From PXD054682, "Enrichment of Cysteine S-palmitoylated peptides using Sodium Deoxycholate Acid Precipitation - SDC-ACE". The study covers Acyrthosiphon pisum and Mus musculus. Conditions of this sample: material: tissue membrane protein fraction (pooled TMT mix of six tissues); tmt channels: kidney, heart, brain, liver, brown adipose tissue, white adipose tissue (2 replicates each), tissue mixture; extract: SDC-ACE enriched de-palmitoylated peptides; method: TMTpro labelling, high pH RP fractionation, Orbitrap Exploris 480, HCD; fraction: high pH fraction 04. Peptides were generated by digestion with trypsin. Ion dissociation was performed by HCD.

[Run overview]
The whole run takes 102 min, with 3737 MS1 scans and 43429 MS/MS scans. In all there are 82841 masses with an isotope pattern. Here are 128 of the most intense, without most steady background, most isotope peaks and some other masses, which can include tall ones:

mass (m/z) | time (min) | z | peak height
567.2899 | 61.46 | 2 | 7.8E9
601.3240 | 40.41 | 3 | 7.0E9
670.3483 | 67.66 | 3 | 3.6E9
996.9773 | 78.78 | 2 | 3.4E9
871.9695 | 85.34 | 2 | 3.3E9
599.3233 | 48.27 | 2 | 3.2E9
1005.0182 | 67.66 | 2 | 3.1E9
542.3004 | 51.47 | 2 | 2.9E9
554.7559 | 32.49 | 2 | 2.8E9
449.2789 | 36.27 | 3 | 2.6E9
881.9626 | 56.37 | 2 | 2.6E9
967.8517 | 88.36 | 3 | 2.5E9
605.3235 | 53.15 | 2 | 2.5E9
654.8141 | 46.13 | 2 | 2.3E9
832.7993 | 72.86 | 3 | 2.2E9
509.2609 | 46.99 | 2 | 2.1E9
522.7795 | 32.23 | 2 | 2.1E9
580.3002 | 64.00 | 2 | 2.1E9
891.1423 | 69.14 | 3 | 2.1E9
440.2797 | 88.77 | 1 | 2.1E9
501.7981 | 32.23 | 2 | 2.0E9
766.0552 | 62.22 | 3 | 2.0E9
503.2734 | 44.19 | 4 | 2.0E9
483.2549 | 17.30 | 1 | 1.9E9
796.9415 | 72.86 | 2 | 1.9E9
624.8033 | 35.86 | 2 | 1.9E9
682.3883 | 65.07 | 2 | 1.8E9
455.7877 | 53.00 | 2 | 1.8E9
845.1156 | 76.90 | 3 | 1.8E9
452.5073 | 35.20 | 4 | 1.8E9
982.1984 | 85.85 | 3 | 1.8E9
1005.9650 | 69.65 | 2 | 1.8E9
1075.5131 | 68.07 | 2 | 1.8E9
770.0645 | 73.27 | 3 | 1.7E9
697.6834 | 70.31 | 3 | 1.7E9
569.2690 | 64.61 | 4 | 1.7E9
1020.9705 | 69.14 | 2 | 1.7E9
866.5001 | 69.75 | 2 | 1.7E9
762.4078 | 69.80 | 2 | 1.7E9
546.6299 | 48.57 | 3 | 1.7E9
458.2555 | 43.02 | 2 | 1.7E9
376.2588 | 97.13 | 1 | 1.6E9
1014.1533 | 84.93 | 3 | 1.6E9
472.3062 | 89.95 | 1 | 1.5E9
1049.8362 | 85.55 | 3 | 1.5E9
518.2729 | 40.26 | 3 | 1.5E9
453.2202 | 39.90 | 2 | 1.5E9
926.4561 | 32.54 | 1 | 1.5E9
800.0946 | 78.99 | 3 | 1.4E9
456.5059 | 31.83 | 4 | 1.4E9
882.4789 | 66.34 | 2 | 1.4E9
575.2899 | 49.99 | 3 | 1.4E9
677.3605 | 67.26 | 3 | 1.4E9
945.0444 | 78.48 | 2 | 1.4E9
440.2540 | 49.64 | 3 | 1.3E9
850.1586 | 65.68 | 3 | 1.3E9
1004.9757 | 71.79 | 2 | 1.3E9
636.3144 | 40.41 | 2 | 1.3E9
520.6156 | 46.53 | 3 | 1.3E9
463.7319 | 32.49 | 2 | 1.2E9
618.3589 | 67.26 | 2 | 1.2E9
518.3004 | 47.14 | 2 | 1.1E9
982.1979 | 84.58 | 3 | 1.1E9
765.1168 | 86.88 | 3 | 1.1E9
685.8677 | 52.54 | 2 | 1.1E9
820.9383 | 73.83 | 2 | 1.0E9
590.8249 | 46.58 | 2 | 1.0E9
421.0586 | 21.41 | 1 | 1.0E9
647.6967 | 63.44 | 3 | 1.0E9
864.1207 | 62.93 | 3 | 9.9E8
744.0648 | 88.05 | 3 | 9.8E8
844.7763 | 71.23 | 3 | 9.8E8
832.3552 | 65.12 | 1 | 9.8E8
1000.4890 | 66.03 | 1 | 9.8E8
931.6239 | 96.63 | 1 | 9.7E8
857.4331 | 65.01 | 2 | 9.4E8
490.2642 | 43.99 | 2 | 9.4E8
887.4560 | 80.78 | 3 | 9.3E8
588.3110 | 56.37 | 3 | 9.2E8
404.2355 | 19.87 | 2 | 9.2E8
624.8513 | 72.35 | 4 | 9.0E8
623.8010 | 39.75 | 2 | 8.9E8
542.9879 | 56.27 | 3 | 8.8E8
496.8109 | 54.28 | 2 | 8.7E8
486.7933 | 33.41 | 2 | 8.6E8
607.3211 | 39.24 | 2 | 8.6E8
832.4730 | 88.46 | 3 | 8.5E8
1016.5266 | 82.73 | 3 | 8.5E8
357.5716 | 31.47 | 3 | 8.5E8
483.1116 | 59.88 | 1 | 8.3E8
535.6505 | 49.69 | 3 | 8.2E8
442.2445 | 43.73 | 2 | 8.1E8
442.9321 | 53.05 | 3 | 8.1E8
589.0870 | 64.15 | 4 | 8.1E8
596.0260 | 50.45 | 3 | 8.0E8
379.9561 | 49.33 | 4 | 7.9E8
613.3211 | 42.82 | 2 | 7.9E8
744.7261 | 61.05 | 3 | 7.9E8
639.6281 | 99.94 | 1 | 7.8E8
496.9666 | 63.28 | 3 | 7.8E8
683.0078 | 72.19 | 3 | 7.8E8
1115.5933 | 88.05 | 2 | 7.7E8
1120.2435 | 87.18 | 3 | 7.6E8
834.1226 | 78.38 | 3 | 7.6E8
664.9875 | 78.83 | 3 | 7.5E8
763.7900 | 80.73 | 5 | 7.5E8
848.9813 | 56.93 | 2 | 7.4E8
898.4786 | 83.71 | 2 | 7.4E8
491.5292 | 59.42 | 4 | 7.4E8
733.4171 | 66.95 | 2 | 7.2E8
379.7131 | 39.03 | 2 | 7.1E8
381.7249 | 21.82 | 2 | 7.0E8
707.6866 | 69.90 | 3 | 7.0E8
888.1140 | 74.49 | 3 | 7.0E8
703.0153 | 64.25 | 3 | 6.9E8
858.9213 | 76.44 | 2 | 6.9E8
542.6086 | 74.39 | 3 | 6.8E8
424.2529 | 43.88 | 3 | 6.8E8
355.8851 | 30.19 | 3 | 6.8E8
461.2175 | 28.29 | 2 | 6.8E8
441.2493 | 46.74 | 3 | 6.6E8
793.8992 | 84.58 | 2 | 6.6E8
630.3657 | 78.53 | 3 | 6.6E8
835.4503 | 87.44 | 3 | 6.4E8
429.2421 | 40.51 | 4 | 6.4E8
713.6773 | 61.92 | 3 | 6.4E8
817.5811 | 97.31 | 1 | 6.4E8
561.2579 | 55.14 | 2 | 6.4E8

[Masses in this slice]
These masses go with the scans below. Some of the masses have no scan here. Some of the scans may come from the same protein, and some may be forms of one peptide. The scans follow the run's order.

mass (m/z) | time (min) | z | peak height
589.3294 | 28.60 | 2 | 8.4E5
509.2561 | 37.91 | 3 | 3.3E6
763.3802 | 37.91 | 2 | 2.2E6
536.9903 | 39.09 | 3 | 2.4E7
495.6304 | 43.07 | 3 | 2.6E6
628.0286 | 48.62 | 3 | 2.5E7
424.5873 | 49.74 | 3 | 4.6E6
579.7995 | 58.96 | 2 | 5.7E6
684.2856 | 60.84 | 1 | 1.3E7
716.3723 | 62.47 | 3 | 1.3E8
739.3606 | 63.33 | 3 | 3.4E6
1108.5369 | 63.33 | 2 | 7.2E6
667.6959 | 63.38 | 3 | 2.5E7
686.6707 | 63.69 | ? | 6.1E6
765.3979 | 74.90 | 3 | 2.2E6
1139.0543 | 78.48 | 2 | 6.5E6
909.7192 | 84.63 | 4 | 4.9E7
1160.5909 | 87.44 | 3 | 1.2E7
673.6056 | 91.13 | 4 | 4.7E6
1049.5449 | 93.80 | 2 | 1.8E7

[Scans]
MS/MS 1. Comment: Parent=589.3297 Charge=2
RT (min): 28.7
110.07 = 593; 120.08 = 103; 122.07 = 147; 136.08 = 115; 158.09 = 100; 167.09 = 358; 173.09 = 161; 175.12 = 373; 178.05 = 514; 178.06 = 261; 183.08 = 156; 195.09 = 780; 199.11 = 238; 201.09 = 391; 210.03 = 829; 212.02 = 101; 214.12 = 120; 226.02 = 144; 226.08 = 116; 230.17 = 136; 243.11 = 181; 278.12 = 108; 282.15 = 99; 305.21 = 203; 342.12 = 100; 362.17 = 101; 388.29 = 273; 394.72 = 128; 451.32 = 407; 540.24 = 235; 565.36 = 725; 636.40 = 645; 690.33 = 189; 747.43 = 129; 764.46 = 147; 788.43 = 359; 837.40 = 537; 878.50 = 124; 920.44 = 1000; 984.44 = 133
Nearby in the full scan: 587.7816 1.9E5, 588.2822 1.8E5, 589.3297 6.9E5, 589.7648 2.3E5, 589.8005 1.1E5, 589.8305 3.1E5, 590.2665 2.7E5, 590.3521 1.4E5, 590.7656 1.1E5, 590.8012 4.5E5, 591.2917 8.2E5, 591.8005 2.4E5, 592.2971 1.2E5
Assignment: EAVNQANK[TMTpro] [confident]
Labelled peaks:
- y1, 451.32
- y2, 565.36
- y3, 636.40
- y4, 764.46
- y5, 878.50
- b2, 201.09
- y4-NH3, 747.43
- b2-H2O, 183.08
- b3-H2O, 282.15
- a2, 173.09
- tag ion, 305.21

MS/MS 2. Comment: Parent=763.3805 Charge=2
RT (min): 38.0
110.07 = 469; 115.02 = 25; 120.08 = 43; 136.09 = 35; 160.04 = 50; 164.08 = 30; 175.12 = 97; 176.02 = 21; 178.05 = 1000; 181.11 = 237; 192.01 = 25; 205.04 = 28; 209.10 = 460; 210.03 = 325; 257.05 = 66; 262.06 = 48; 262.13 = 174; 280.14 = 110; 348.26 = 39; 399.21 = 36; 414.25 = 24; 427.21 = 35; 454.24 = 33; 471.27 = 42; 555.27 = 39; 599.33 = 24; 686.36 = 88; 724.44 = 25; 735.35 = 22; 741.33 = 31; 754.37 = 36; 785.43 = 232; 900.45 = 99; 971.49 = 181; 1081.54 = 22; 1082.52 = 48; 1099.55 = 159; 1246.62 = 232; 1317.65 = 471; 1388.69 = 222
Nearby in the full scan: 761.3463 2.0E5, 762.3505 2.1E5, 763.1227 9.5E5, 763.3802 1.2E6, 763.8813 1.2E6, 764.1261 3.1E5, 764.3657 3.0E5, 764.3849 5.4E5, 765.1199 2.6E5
Assignment: HAAFQADVSQGPAAR [confident]
Labelled peaks:
- y1, 175.12
- y4, 414.25
- y5, 471.27
- y6, 599.33
- y7, 686.36
- y8, 785.43
- y9, 900.45
- y10, 971.49
- y11, 1099.55
- y12, 1246.62
- y13, 1317.65
- y14, 1388.69
- b2, 209.10
- b3, 280.14
- b4, 427.21
- b5, 555.27
- b7, 741.33
- y5-NH3, 454.24
- y11-H2O, 1081.54
- y11-NH3, 1082.52
- b3-H2O, 262.13
- a2, 181.11
- a4, 399.21
- precursor-H2O^2, 754.37
- imm. H, 110.07
- imm. F, 120.08

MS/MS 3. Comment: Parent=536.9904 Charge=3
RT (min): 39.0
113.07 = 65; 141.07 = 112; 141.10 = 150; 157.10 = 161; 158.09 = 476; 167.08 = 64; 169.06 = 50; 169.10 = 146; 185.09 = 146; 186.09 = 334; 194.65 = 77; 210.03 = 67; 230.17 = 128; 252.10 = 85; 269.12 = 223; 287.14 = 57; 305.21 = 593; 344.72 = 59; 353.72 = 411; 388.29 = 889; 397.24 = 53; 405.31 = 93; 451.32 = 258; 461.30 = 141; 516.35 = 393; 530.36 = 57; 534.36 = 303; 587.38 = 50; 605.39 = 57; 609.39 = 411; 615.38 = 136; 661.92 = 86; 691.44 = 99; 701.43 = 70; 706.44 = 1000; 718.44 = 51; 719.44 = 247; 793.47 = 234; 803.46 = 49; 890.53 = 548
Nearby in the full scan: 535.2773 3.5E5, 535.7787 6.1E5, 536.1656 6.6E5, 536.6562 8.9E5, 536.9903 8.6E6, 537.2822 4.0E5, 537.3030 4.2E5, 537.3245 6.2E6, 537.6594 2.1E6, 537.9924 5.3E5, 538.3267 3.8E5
Assignment: NATK[TMTpro]PSPASK[TMTpro] [confident]
Labelled peaks:
- y1, 451.32
- y3, 609.39
- y4, 706.44
- y4^2, 353.72
- y5, 793.47
- y5^2, 397.24
- y6, 890.53
- y7^2, 661.92
- b2, 186.09
- b3, 287.14
- b4, 719.44
- y4-H2O^2, 344.72
- b2-NH3, 169.06
- b3-H2O, 269.12
- b4-H2O, 701.43
- a2, 158.09
- a4, 691.44
- int PA-CO, 141.10
- int PS-CO, 157.10
- int PS-H2O, 167.08
- int PA, 169.10
- int PS, 185.09
- int TK[TMTpro]-H2O, 516.35
- int K[TMTpro]P, 530.36
- int TK[TMTpro], 534.36
- int ATK[TMTpro]-H2O, 587.38
- int ATK[TMTpro], 605.39
- int TK[TMTpro]PS, 718.44
- tag ion, 305.21

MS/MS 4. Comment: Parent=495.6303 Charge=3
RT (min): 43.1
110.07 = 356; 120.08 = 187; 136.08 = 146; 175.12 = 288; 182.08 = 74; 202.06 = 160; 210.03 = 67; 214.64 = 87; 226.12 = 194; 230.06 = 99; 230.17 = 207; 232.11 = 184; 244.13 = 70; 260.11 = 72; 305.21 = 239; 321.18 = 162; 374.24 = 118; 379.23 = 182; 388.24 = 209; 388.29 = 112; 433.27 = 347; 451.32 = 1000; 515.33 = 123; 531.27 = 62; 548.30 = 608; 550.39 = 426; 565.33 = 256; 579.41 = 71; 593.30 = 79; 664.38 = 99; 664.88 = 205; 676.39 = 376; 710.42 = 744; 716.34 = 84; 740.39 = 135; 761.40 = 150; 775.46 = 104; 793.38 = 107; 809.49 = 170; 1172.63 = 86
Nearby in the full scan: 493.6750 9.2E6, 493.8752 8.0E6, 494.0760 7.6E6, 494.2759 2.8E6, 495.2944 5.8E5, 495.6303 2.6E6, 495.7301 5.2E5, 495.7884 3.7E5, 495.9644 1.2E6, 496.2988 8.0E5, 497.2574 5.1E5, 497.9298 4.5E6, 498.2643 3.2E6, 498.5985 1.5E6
Assignment: QDK[TMTpro]VC[Carbamidomethyl]VK[TMTpro] [probable]
Labelled peaks:
- y1, 451.32
- y2, 550.39
- y3, 710.42
- y4, 809.49
- b3, 676.39
- b4, 775.46
- b4^2, 388.24
- b4-H2O^2, 379.23
- tag ion, 305.21

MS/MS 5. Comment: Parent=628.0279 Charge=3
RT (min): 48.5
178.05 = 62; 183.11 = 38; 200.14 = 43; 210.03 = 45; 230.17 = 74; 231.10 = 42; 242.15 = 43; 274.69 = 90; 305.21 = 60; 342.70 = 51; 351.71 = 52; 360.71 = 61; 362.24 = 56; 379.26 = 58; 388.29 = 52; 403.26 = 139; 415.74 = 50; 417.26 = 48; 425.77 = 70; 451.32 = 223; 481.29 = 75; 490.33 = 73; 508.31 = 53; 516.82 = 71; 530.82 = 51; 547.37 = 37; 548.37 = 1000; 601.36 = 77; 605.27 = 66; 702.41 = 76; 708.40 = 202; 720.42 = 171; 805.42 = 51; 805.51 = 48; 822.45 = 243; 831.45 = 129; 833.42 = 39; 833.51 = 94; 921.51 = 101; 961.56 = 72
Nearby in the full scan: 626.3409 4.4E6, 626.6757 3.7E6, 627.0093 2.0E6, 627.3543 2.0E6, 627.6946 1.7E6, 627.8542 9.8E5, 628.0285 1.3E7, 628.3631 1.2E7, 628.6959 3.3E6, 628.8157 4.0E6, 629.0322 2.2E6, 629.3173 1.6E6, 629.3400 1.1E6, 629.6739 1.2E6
Assignment: GK[TMTpro]TEIQVNC[Carbamidomethyl]PK[TMTpro] [confident]
Labelled peaks:
- y1, 451.32
- y2, 548.37
- y2^2, 274.69
- y3, 708.40
- y4, 822.45
- y5, 921.51
- b2, 490.33
- b4, 720.42
- b4^2, 360.71
- b5, 833.51
- b5^2, 417.26
- b6, 961.56
- b6^2, 481.29
- b7^2, 530.82
- y4-NH3, 805.42
- b4-H2O, 702.41
- b4-H2O^2, 351.71
- a5, 805.51
- int TE, 231.10
- int IQ, 242.15
- tag ion, 305.21

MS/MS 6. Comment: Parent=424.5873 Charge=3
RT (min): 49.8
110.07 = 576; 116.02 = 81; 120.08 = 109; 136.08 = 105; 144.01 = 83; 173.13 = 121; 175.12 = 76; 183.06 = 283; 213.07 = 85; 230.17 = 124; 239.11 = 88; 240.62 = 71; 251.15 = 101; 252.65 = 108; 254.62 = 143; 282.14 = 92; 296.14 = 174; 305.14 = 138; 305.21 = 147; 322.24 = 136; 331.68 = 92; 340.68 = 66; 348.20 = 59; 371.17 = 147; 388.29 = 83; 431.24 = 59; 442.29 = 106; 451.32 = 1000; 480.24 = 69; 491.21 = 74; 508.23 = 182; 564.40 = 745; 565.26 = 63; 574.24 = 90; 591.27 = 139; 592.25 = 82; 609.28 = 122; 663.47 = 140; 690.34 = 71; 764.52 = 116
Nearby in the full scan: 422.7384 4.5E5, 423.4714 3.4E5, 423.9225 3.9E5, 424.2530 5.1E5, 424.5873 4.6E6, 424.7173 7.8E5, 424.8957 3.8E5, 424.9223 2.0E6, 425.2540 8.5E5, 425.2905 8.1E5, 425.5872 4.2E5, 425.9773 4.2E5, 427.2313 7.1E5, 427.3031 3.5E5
Assignment: C[Carbamidomethyl]PLHTVLK[TMTpro] [confident]
Labelled peaks:
- y1, 451.32
- y2, 564.40
- y3, 663.47
- y4, 764.52
- b3, 371.17
- b4, 508.23
- b4^2, 254.62
- b5, 609.28
- b5^2, 305.14
- y5-H2O^2, 442.29
- b5-H2O, 591.27
- b5-H2O^2, 296.14
- b6-H2O, 690.34
- a4, 480.24
- int HT, 239.11
- int LH, 251.15
- int PLH, 348.20
- imm. H, 110.07
- tag ion, 305.21

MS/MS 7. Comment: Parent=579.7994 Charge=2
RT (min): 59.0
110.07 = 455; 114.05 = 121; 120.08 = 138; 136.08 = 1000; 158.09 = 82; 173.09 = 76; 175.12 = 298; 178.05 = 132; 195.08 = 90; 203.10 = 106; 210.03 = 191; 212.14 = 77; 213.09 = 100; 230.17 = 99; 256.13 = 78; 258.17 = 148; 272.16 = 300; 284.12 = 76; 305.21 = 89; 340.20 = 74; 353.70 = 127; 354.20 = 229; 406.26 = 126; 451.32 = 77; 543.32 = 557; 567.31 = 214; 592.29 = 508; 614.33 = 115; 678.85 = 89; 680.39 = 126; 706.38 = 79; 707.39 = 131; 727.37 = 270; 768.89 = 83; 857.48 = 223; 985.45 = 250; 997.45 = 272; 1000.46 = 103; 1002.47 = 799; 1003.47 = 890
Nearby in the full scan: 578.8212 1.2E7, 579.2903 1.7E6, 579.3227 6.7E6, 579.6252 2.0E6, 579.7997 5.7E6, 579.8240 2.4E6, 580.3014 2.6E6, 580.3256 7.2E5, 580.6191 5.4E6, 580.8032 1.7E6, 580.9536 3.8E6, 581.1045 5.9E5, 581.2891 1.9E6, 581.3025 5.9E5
Assignment: [TMTpro]-FDLC[Carbamidomethyl]GSR [probable]
Labelled peaks:
- y1, 175.12
- y5, 592.29
- b2, 567.31
- b3, 680.39
- y1-NH3, 158.09
- imm. F, 120.08
- tag ion, 305.21

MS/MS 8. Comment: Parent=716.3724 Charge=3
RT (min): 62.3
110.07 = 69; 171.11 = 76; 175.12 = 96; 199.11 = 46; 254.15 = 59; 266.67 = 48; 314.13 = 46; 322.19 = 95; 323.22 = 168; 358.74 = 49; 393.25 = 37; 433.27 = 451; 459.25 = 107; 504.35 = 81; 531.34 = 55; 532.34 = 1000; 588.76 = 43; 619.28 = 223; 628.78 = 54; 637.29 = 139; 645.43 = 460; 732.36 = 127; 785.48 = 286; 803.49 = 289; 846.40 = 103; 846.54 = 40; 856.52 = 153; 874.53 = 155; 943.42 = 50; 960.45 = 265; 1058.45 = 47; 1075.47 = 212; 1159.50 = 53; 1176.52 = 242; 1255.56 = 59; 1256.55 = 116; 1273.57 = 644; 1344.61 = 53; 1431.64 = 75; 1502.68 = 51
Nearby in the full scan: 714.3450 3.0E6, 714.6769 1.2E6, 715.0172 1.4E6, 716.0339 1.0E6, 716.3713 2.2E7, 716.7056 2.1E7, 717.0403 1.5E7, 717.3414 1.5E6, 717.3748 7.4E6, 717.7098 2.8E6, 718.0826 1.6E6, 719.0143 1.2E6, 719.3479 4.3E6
Assignment: [TMTpro]-QVLASAPTDNNLC[Carbamidomethyl]HFR [confident]
Labelled peaks:
- y1, 175.12
- y2, 322.19
- y3, 459.25
- y4, 619.28
- y5, 732.36
- y6, 846.40
- y7, 960.45
- y8, 1075.47
- y9, 1176.52
- y9^2, 588.76
- y10, 1273.57
- y10^2, 637.29
- y11, 1344.61
- y12, 1431.64
- y13, 1502.68
- b1, 433.27
- b2, 532.34
- b3, 645.43
- b5, 803.49
- b6, 874.53
- y7-NH3, 943.42
- y8-NH3, 1058.45
- y9-NH3, 1159.50
- y10-H2O, 1255.56
- y10-NH3, 1256.55
- y10-NH3^2, 628.78
- b5-H2O, 785.48
- b6-H2O, 856.52
- a2, 504.35
- a6, 846.54
- int PT-CO, 171.11
- int PT, 199.11
- int PTD, 314.13
- imm. H, 110.07

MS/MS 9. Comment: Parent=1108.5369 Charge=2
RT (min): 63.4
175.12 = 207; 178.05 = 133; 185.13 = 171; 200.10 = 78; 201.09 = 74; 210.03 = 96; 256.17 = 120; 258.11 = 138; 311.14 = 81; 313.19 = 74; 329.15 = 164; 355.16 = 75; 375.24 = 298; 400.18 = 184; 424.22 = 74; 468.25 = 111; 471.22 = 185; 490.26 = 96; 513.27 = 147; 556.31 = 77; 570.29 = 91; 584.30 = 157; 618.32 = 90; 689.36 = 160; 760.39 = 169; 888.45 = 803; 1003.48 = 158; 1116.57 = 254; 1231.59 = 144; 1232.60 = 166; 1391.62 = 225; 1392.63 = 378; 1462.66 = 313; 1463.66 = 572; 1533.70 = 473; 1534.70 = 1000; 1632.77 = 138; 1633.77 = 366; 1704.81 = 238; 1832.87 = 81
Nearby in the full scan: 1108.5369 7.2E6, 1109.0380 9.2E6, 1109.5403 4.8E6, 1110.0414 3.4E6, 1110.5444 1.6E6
Assignment: LAAEGAAVAAC[Carbamidomethyl]DLDGAAAQDTVR [confident]
Labelled peaks:
- y1, 175.12
- y3, 375.24
- y4, 490.26
- y5, 618.32
- y6, 689.36
- y7, 760.39
- y9, 888.45
- y10, 1003.48
- y11, 1116.57
- y12, 1231.59
- y13, 1391.62
- y14, 1462.66
- y15, 1533.70
- y16, 1632.77
- b2, 185.13
- b3, 256.17
- b6, 513.27
- b7, 584.30
- b5-H2O, 424.22
- a7, 556.31
- int AQ, 200.10
- int AE, 201.09
- int AEG, 258.11
- int AAVA, 313.19
- int AAEG, 329.15
- y12 M+1, 1232.60
- y13 M+1, 1392.63

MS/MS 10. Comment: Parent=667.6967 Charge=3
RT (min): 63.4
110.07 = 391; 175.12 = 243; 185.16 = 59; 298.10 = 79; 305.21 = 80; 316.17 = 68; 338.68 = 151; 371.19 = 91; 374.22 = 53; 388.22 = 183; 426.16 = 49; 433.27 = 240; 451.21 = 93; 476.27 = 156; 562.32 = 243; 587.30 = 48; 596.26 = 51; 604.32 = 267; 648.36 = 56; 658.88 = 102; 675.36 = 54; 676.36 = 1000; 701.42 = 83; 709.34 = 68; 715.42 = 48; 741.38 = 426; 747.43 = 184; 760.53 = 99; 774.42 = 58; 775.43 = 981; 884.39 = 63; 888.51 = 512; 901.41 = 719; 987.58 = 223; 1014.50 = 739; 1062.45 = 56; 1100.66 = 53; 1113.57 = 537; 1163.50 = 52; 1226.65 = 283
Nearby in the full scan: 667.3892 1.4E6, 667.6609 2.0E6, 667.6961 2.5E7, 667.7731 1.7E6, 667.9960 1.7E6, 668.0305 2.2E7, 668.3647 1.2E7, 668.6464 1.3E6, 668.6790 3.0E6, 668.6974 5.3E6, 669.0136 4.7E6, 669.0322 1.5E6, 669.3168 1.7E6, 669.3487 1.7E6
Assignment: [TMTpro]-QENVLVIC[Carbamidomethyl]HQAVMR [confident]
Labelled peaks:
- y1, 175.12
- y4, 476.27
- y5, 604.32
- y6, 741.38
- y6^2, 371.19
- y7, 901.41
- y7^2, 451.21
- y8, 1014.50
- y9, 1113.57
- y10, 1226.65
- b1, 433.27
- b2, 562.32
- b3, 676.36
- b4, 775.43
- b5, 888.51
- b6, 987.58
- b7, 1100.66
- y5-NH3, 587.30
- y7-NH3, 884.39
- a3, 648.36
- a4, 747.43
- int C[Carbamidomethyl]H, 298.10
- int C[Carbamidomethyl]HQ, 426.16
- imm. H, 110.07
- tag ion, 305.21

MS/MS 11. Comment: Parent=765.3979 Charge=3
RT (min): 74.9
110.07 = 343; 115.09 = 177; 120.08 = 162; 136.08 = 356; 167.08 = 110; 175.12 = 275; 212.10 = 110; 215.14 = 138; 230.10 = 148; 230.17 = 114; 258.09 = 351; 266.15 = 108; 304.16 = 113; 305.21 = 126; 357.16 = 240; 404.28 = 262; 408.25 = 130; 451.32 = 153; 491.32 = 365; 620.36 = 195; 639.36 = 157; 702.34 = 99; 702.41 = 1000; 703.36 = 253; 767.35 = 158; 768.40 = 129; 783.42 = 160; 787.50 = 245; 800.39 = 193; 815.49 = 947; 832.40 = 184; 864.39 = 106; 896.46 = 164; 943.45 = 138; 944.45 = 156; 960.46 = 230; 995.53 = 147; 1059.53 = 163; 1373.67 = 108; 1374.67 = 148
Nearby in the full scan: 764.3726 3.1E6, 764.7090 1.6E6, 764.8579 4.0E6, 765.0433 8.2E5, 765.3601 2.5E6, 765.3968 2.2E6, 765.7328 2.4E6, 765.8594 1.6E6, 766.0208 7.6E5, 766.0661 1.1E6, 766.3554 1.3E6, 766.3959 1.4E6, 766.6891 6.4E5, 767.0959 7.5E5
Assignment: [TMTpro]-VSPNLPC[Carbamidomethyl]VVQEGAM[Oxidation]VM[Oxidation]AR [probable]
Labelled peaks:
- y1, 175.12
- y7, 767.35
- b1, 404.28
- b2, 491.32
- b4, 702.41
- b5, 815.49
- y7-CH4SO, 703.36
- y8-CH4SO, 832.40
- y9-CH4SO, 960.46
- y10-CH4SO, 1059.53
- a5, 787.50
- int PC[Carbamidomethyl]V, 357.16
- tag ion, 305.21

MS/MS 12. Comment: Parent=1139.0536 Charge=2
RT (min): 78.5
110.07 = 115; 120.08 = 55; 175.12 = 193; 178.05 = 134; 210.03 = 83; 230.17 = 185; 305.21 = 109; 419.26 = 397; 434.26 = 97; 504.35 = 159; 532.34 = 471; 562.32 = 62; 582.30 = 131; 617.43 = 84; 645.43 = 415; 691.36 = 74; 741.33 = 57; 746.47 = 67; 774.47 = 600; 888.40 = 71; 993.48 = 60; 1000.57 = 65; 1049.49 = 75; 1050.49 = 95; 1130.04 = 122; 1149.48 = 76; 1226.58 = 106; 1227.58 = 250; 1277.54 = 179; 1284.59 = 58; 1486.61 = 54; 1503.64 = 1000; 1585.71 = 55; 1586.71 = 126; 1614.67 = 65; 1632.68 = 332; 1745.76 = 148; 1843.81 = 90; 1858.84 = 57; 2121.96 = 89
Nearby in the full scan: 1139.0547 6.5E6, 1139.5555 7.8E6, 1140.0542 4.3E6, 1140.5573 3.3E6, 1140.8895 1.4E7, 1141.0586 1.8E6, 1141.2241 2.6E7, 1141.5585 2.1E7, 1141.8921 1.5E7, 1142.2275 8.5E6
Assignment: [TMTpro]-NLIEPEQC[Carbamidomethyl]TFC[Carbamidomethyl]FTASR [confident]
Labelled peaks:
- y1, 175.12
- y6, 741.33
- y7, 888.40
- y9, 1149.48
- y10, 1277.54
- y12, 1503.64
- y13, 1632.68
- y14, 1745.76
- y15, 1858.84
- b1, 419.26
- b2, 532.34
- b3, 645.43
- b4, 774.47
- b6, 1000.57
- y12-NH3, 1486.61
- y13-H2O, 1614.67
- a2, 504.35
- a3, 617.43
- a4, 746.47
- precursor-H2O^2, 1130.04
- imm. F, 120.08
- tag ion, 305.21
Likely also present: [TMTpro]-EGAEGWDYAHC[Carbamidomethyl]LPYFR, 2+, precursor 1138.03. Ions: b3 562.32, y4 582.30, b4 691.36, b7 1049.49, y9 1226.58

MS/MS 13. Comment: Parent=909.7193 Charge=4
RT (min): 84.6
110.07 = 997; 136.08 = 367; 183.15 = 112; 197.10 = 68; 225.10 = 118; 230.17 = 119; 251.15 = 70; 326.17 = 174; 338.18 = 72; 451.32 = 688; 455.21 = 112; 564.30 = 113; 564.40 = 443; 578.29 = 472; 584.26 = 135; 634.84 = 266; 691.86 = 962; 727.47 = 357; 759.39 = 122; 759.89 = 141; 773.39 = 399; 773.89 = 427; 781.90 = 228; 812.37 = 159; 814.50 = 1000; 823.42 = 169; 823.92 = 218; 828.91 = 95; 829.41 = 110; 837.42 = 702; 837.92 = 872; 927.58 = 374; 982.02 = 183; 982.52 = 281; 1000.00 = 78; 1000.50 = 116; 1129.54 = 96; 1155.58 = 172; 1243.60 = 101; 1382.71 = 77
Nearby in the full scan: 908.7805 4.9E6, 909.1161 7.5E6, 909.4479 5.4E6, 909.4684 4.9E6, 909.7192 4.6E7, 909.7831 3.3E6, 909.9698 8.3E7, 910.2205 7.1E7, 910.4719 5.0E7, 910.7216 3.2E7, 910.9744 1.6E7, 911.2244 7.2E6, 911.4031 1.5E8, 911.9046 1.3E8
Assignment: [TMTpro]-RIEC[Carbamidomethyl]YEINYQPLDEELDSHLSYIK[TMTpro] [probable]
Labelled peaks:
- y1, 451.32
- y2, 564.40
- y3, 727.47
- y4, 814.50
- y5, 927.58
- y14^2, 982.02
- b6, 1155.58
- b6^2, 578.29
- b7^2, 634.84
- b8, 1382.71
- b8^2, 691.86
- b9^2, 773.39
- b10^2, 837.42
- b13^2, 1000.00
- b10-NH3^2, 828.91
- int SH-CO, 197.10
- int SH, 225.10
- int HL, 251.15
- int PLD, 326.17
- int SHL, 338.18
- int PLDE, 455.21
- int PLDEE, 584.26
- imm. H, 110.07
- imm. Y, 136.08
- b9^2 M+1, 773.89
- b10-NH3^2 M+1, 829.41
- b10^2 M+1, 837.92
- y14^2 M+1, 982.52
- b13^2 M+1, 1000.50

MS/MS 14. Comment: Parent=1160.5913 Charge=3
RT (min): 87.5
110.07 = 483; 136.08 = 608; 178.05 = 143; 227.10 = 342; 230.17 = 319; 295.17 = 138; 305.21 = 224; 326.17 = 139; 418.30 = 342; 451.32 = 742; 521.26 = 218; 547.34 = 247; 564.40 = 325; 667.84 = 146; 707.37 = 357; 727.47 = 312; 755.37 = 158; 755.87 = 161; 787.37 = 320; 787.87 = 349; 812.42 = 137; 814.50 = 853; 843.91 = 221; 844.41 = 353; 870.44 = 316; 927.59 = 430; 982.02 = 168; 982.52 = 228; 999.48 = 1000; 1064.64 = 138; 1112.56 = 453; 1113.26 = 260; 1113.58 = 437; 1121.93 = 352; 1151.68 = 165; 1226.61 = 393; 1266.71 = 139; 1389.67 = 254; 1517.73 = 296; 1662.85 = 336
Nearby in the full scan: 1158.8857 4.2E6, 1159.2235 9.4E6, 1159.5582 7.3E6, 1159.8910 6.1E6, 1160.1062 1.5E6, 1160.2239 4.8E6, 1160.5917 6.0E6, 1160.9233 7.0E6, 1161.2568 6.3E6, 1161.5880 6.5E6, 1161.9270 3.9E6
Compared with scan 13, this peptide measures about 156.10 Da lighter. The peaks in common include that scan's y1, y2, y3, y4, y5 and y14^2. Moved by the same mass: that scan's b6 to 999.48 (b5 here), b8 to 1226.61 (b7 here).
Assignment: [TMTpro]-IEC[Carbamidomethyl]YEINYQPLDEELDSHLSYIK[TMTpro] [confident]
Labelled peaks:
- y1, 451.32
- y2, 564.40
- y3, 727.47
- y4, 814.50
- y5, 927.59
- y6, 1064.64
- y7, 1151.68
- y8, 1266.71
- y14^2, 982.02
- b1, 418.30
- b2, 547.34
- b3, 707.37
- b4, 870.44
- b5, 999.48
- b6, 1112.56
- b7, 1226.61
- b8, 1389.67
- b9, 1517.73
- int PLD, 326.17
- imm. H, 110.07
- imm. Y, 136.08
- tag ion, 305.21
- y14^2 M+1, 982.52

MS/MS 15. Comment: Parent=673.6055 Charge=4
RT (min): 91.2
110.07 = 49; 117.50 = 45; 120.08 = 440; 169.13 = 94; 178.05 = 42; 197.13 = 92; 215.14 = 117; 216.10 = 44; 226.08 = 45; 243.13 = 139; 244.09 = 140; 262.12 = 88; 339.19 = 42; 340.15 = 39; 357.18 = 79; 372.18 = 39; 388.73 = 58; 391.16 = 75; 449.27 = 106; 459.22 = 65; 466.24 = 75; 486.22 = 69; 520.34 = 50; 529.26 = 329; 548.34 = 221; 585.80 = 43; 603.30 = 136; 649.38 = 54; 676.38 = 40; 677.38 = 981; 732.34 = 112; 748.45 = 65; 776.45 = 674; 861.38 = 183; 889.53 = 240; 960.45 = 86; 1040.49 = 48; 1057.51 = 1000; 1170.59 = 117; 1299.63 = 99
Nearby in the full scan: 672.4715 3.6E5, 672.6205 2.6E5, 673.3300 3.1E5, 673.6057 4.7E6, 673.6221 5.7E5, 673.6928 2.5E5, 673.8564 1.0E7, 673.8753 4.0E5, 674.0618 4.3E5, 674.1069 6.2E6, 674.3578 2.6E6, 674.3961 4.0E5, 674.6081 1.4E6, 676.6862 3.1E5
Assignment: [TMTpro]-SGVEVLFNELEIPVEEHSFGR [confident]
Labelled peaks:
- y4, 466.24
- y5, 603.30
- y6, 732.34
- y7, 861.38
- y8, 960.45
- y9, 1057.51
- y9^2, 529.26
- y10, 1170.59
- y10^2, 585.80
- y11, 1299.63
- b2, 449.27
- b3, 548.34
- b4, 677.38
- b5, 776.45
- b6, 889.53
- y9-NH3, 1040.49
- a3, 520.34
- a4, 649.38
- a5, 748.45
- int PV-CO, 169.13
- int PV, 197.13
- int EL-CO, 215.14
- int NE-CO, 216.10
- int NE-H2O, 226.08
- int EL, 243.13
- int NE, 244.09
- int FN, 262.12
- int NEL, 357.18
- int ELE, 372.18
- int FNE, 391.16
- int NELE, 486.22
- imm. H, 110.07
- imm. F, 120.08

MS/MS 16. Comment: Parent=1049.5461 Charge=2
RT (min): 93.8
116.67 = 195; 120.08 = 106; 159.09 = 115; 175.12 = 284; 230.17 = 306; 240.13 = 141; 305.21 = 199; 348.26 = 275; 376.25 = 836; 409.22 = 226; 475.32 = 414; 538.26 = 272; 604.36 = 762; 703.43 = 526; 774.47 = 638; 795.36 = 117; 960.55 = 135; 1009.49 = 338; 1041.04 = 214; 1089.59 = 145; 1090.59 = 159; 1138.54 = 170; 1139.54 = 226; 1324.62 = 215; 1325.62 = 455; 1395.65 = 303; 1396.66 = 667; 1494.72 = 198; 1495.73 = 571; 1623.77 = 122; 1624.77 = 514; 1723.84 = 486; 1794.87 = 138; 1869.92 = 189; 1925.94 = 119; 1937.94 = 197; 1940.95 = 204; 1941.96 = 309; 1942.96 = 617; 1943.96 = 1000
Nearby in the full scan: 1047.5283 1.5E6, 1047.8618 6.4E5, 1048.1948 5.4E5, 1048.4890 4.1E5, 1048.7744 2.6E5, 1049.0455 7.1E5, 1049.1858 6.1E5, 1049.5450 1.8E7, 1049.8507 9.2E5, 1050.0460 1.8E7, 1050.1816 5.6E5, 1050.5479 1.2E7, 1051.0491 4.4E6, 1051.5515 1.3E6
Assignment: [TMTpro]-AVEVAWETLQEEFSR [confident]
Labelled peaks:
- y1, 175.12
- y3, 409.22
- y4, 538.26
- y6, 795.36
- y8, 1009.49
- y9, 1138.54
- y10, 1324.62
- y11, 1395.65
- y12, 1494.72
- y13, 1623.77
- b1, 376.25
- b2, 475.32
- b3, 604.36
- b4, 703.43
- b5, 774.47
- b6, 960.55
- b7, 1089.59
- a1, 348.26
- imm. F, 120.08
- imm. W, 159.09
- tag ion, 305.21
- b7 M+1, 1090.59
- y9 M+1, 1139.54

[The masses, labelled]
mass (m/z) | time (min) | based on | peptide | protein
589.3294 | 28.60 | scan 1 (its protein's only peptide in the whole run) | EAVNQANK[TMTpro] | Grin1 (rests on one peptide)
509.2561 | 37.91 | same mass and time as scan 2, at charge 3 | HAAFQADVSQGPAAR | Hsd17b8
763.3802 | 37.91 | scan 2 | HAAFQADVSQGPAAR | Hsd17b8
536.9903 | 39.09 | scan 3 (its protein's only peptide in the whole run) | NATK[TMTpro]PSPASK[TMTpro] | Sfxn5 (rests on one peptide)
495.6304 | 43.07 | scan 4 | QDK[TMTpro]VC[Carbamidomethyl]VK[TMTpro] | Myo1b
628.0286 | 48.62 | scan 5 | GK[TMTpro]TEIQVNC[Carbamidomethyl]PK[TMTpro] | Sypl1
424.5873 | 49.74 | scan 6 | C[Carbamidomethyl]PLHTVLK[TMTpro] | Pfkfb1 (or a close relative)
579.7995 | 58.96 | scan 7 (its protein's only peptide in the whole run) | [TMTpro]-FDLC[Carbamidomethyl]GSR | Kbtbd11 (rests on one peptide)
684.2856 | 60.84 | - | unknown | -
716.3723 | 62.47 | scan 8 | [TMTpro]-QVLASAPTDNNLC[Carbamidomethyl]HFR | Pycr3
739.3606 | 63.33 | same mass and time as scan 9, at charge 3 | LAAEGAAVAAC[Carbamidomethyl]DLDGAAAQDTVR | Hsd17b8
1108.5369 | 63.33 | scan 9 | LAAEGAAVAAC[Carbamidomethyl]DLDGAAAQDTVR | Hsd17b8
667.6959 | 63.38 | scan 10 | [TMTpro]-QENVLVIC[Carbamidomethyl]HQAVMR | Pfkfb1 (or a close relative)
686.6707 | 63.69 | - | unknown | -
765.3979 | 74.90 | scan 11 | [TMTpro]-VSPNLPC[Carbamidomethyl]VVQEGAM[Oxidation]VM[Oxidation]AR | Pycr3
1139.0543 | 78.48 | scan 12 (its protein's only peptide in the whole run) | [TMTpro]-NLIEPEQC[Carbamidomethyl]TFC[Carbamidomethyl]FTASR | Usp19 (rests on one peptide)
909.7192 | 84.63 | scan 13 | [TMTpro]-RIEC[Carbamidomethyl]YEINYQPLDEELDSHLSYIK[TMTpro] | Pfkfb1
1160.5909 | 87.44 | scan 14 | [TMTpro]-IEC[Carbamidomethyl]YEINYQPLDEELDSHLSYIK[TMTpro] | Pfkfb1
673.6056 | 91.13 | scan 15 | [TMTpro]-SGVEVLFNELEIPVEEHSFGR | Myo1b
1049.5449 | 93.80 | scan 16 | [TMTpro]-AVEVAWETLQEEFSR | Opa1

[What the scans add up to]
- Scans 2 and 9: 2 peptides of (3R)-3-hydroxyacyl-CoA dehydrogenase (Hsd17b8, P50171). These scans cover residues 29-51 and 67-81 of its 259 residues.
- Scans 4 and 15: 2 peptides of Unconventional myosin-Ib (Myo1b, P46735). These scans cover residues 662-682 and 1074-1080 of its 1107 residues.
- Scans 6, 10, 13 and 14: 4 peptides of 6-phosphofructo-2-kinase/fructose-2,6-bisphosphatase 1 (Pfkfb1, P70266). These scans cover residues 196-219, 385-398 and 417-424 of its 471 residues. 2 of the peptides could also come from a close relative.
- Scans 8 and 11: 2 peptides of Pyrroline-5-carboxylate reductase 3 (Pycr3, Q9DCC4). These scans cover residues 37-52 and 123-140 of its 274 residues.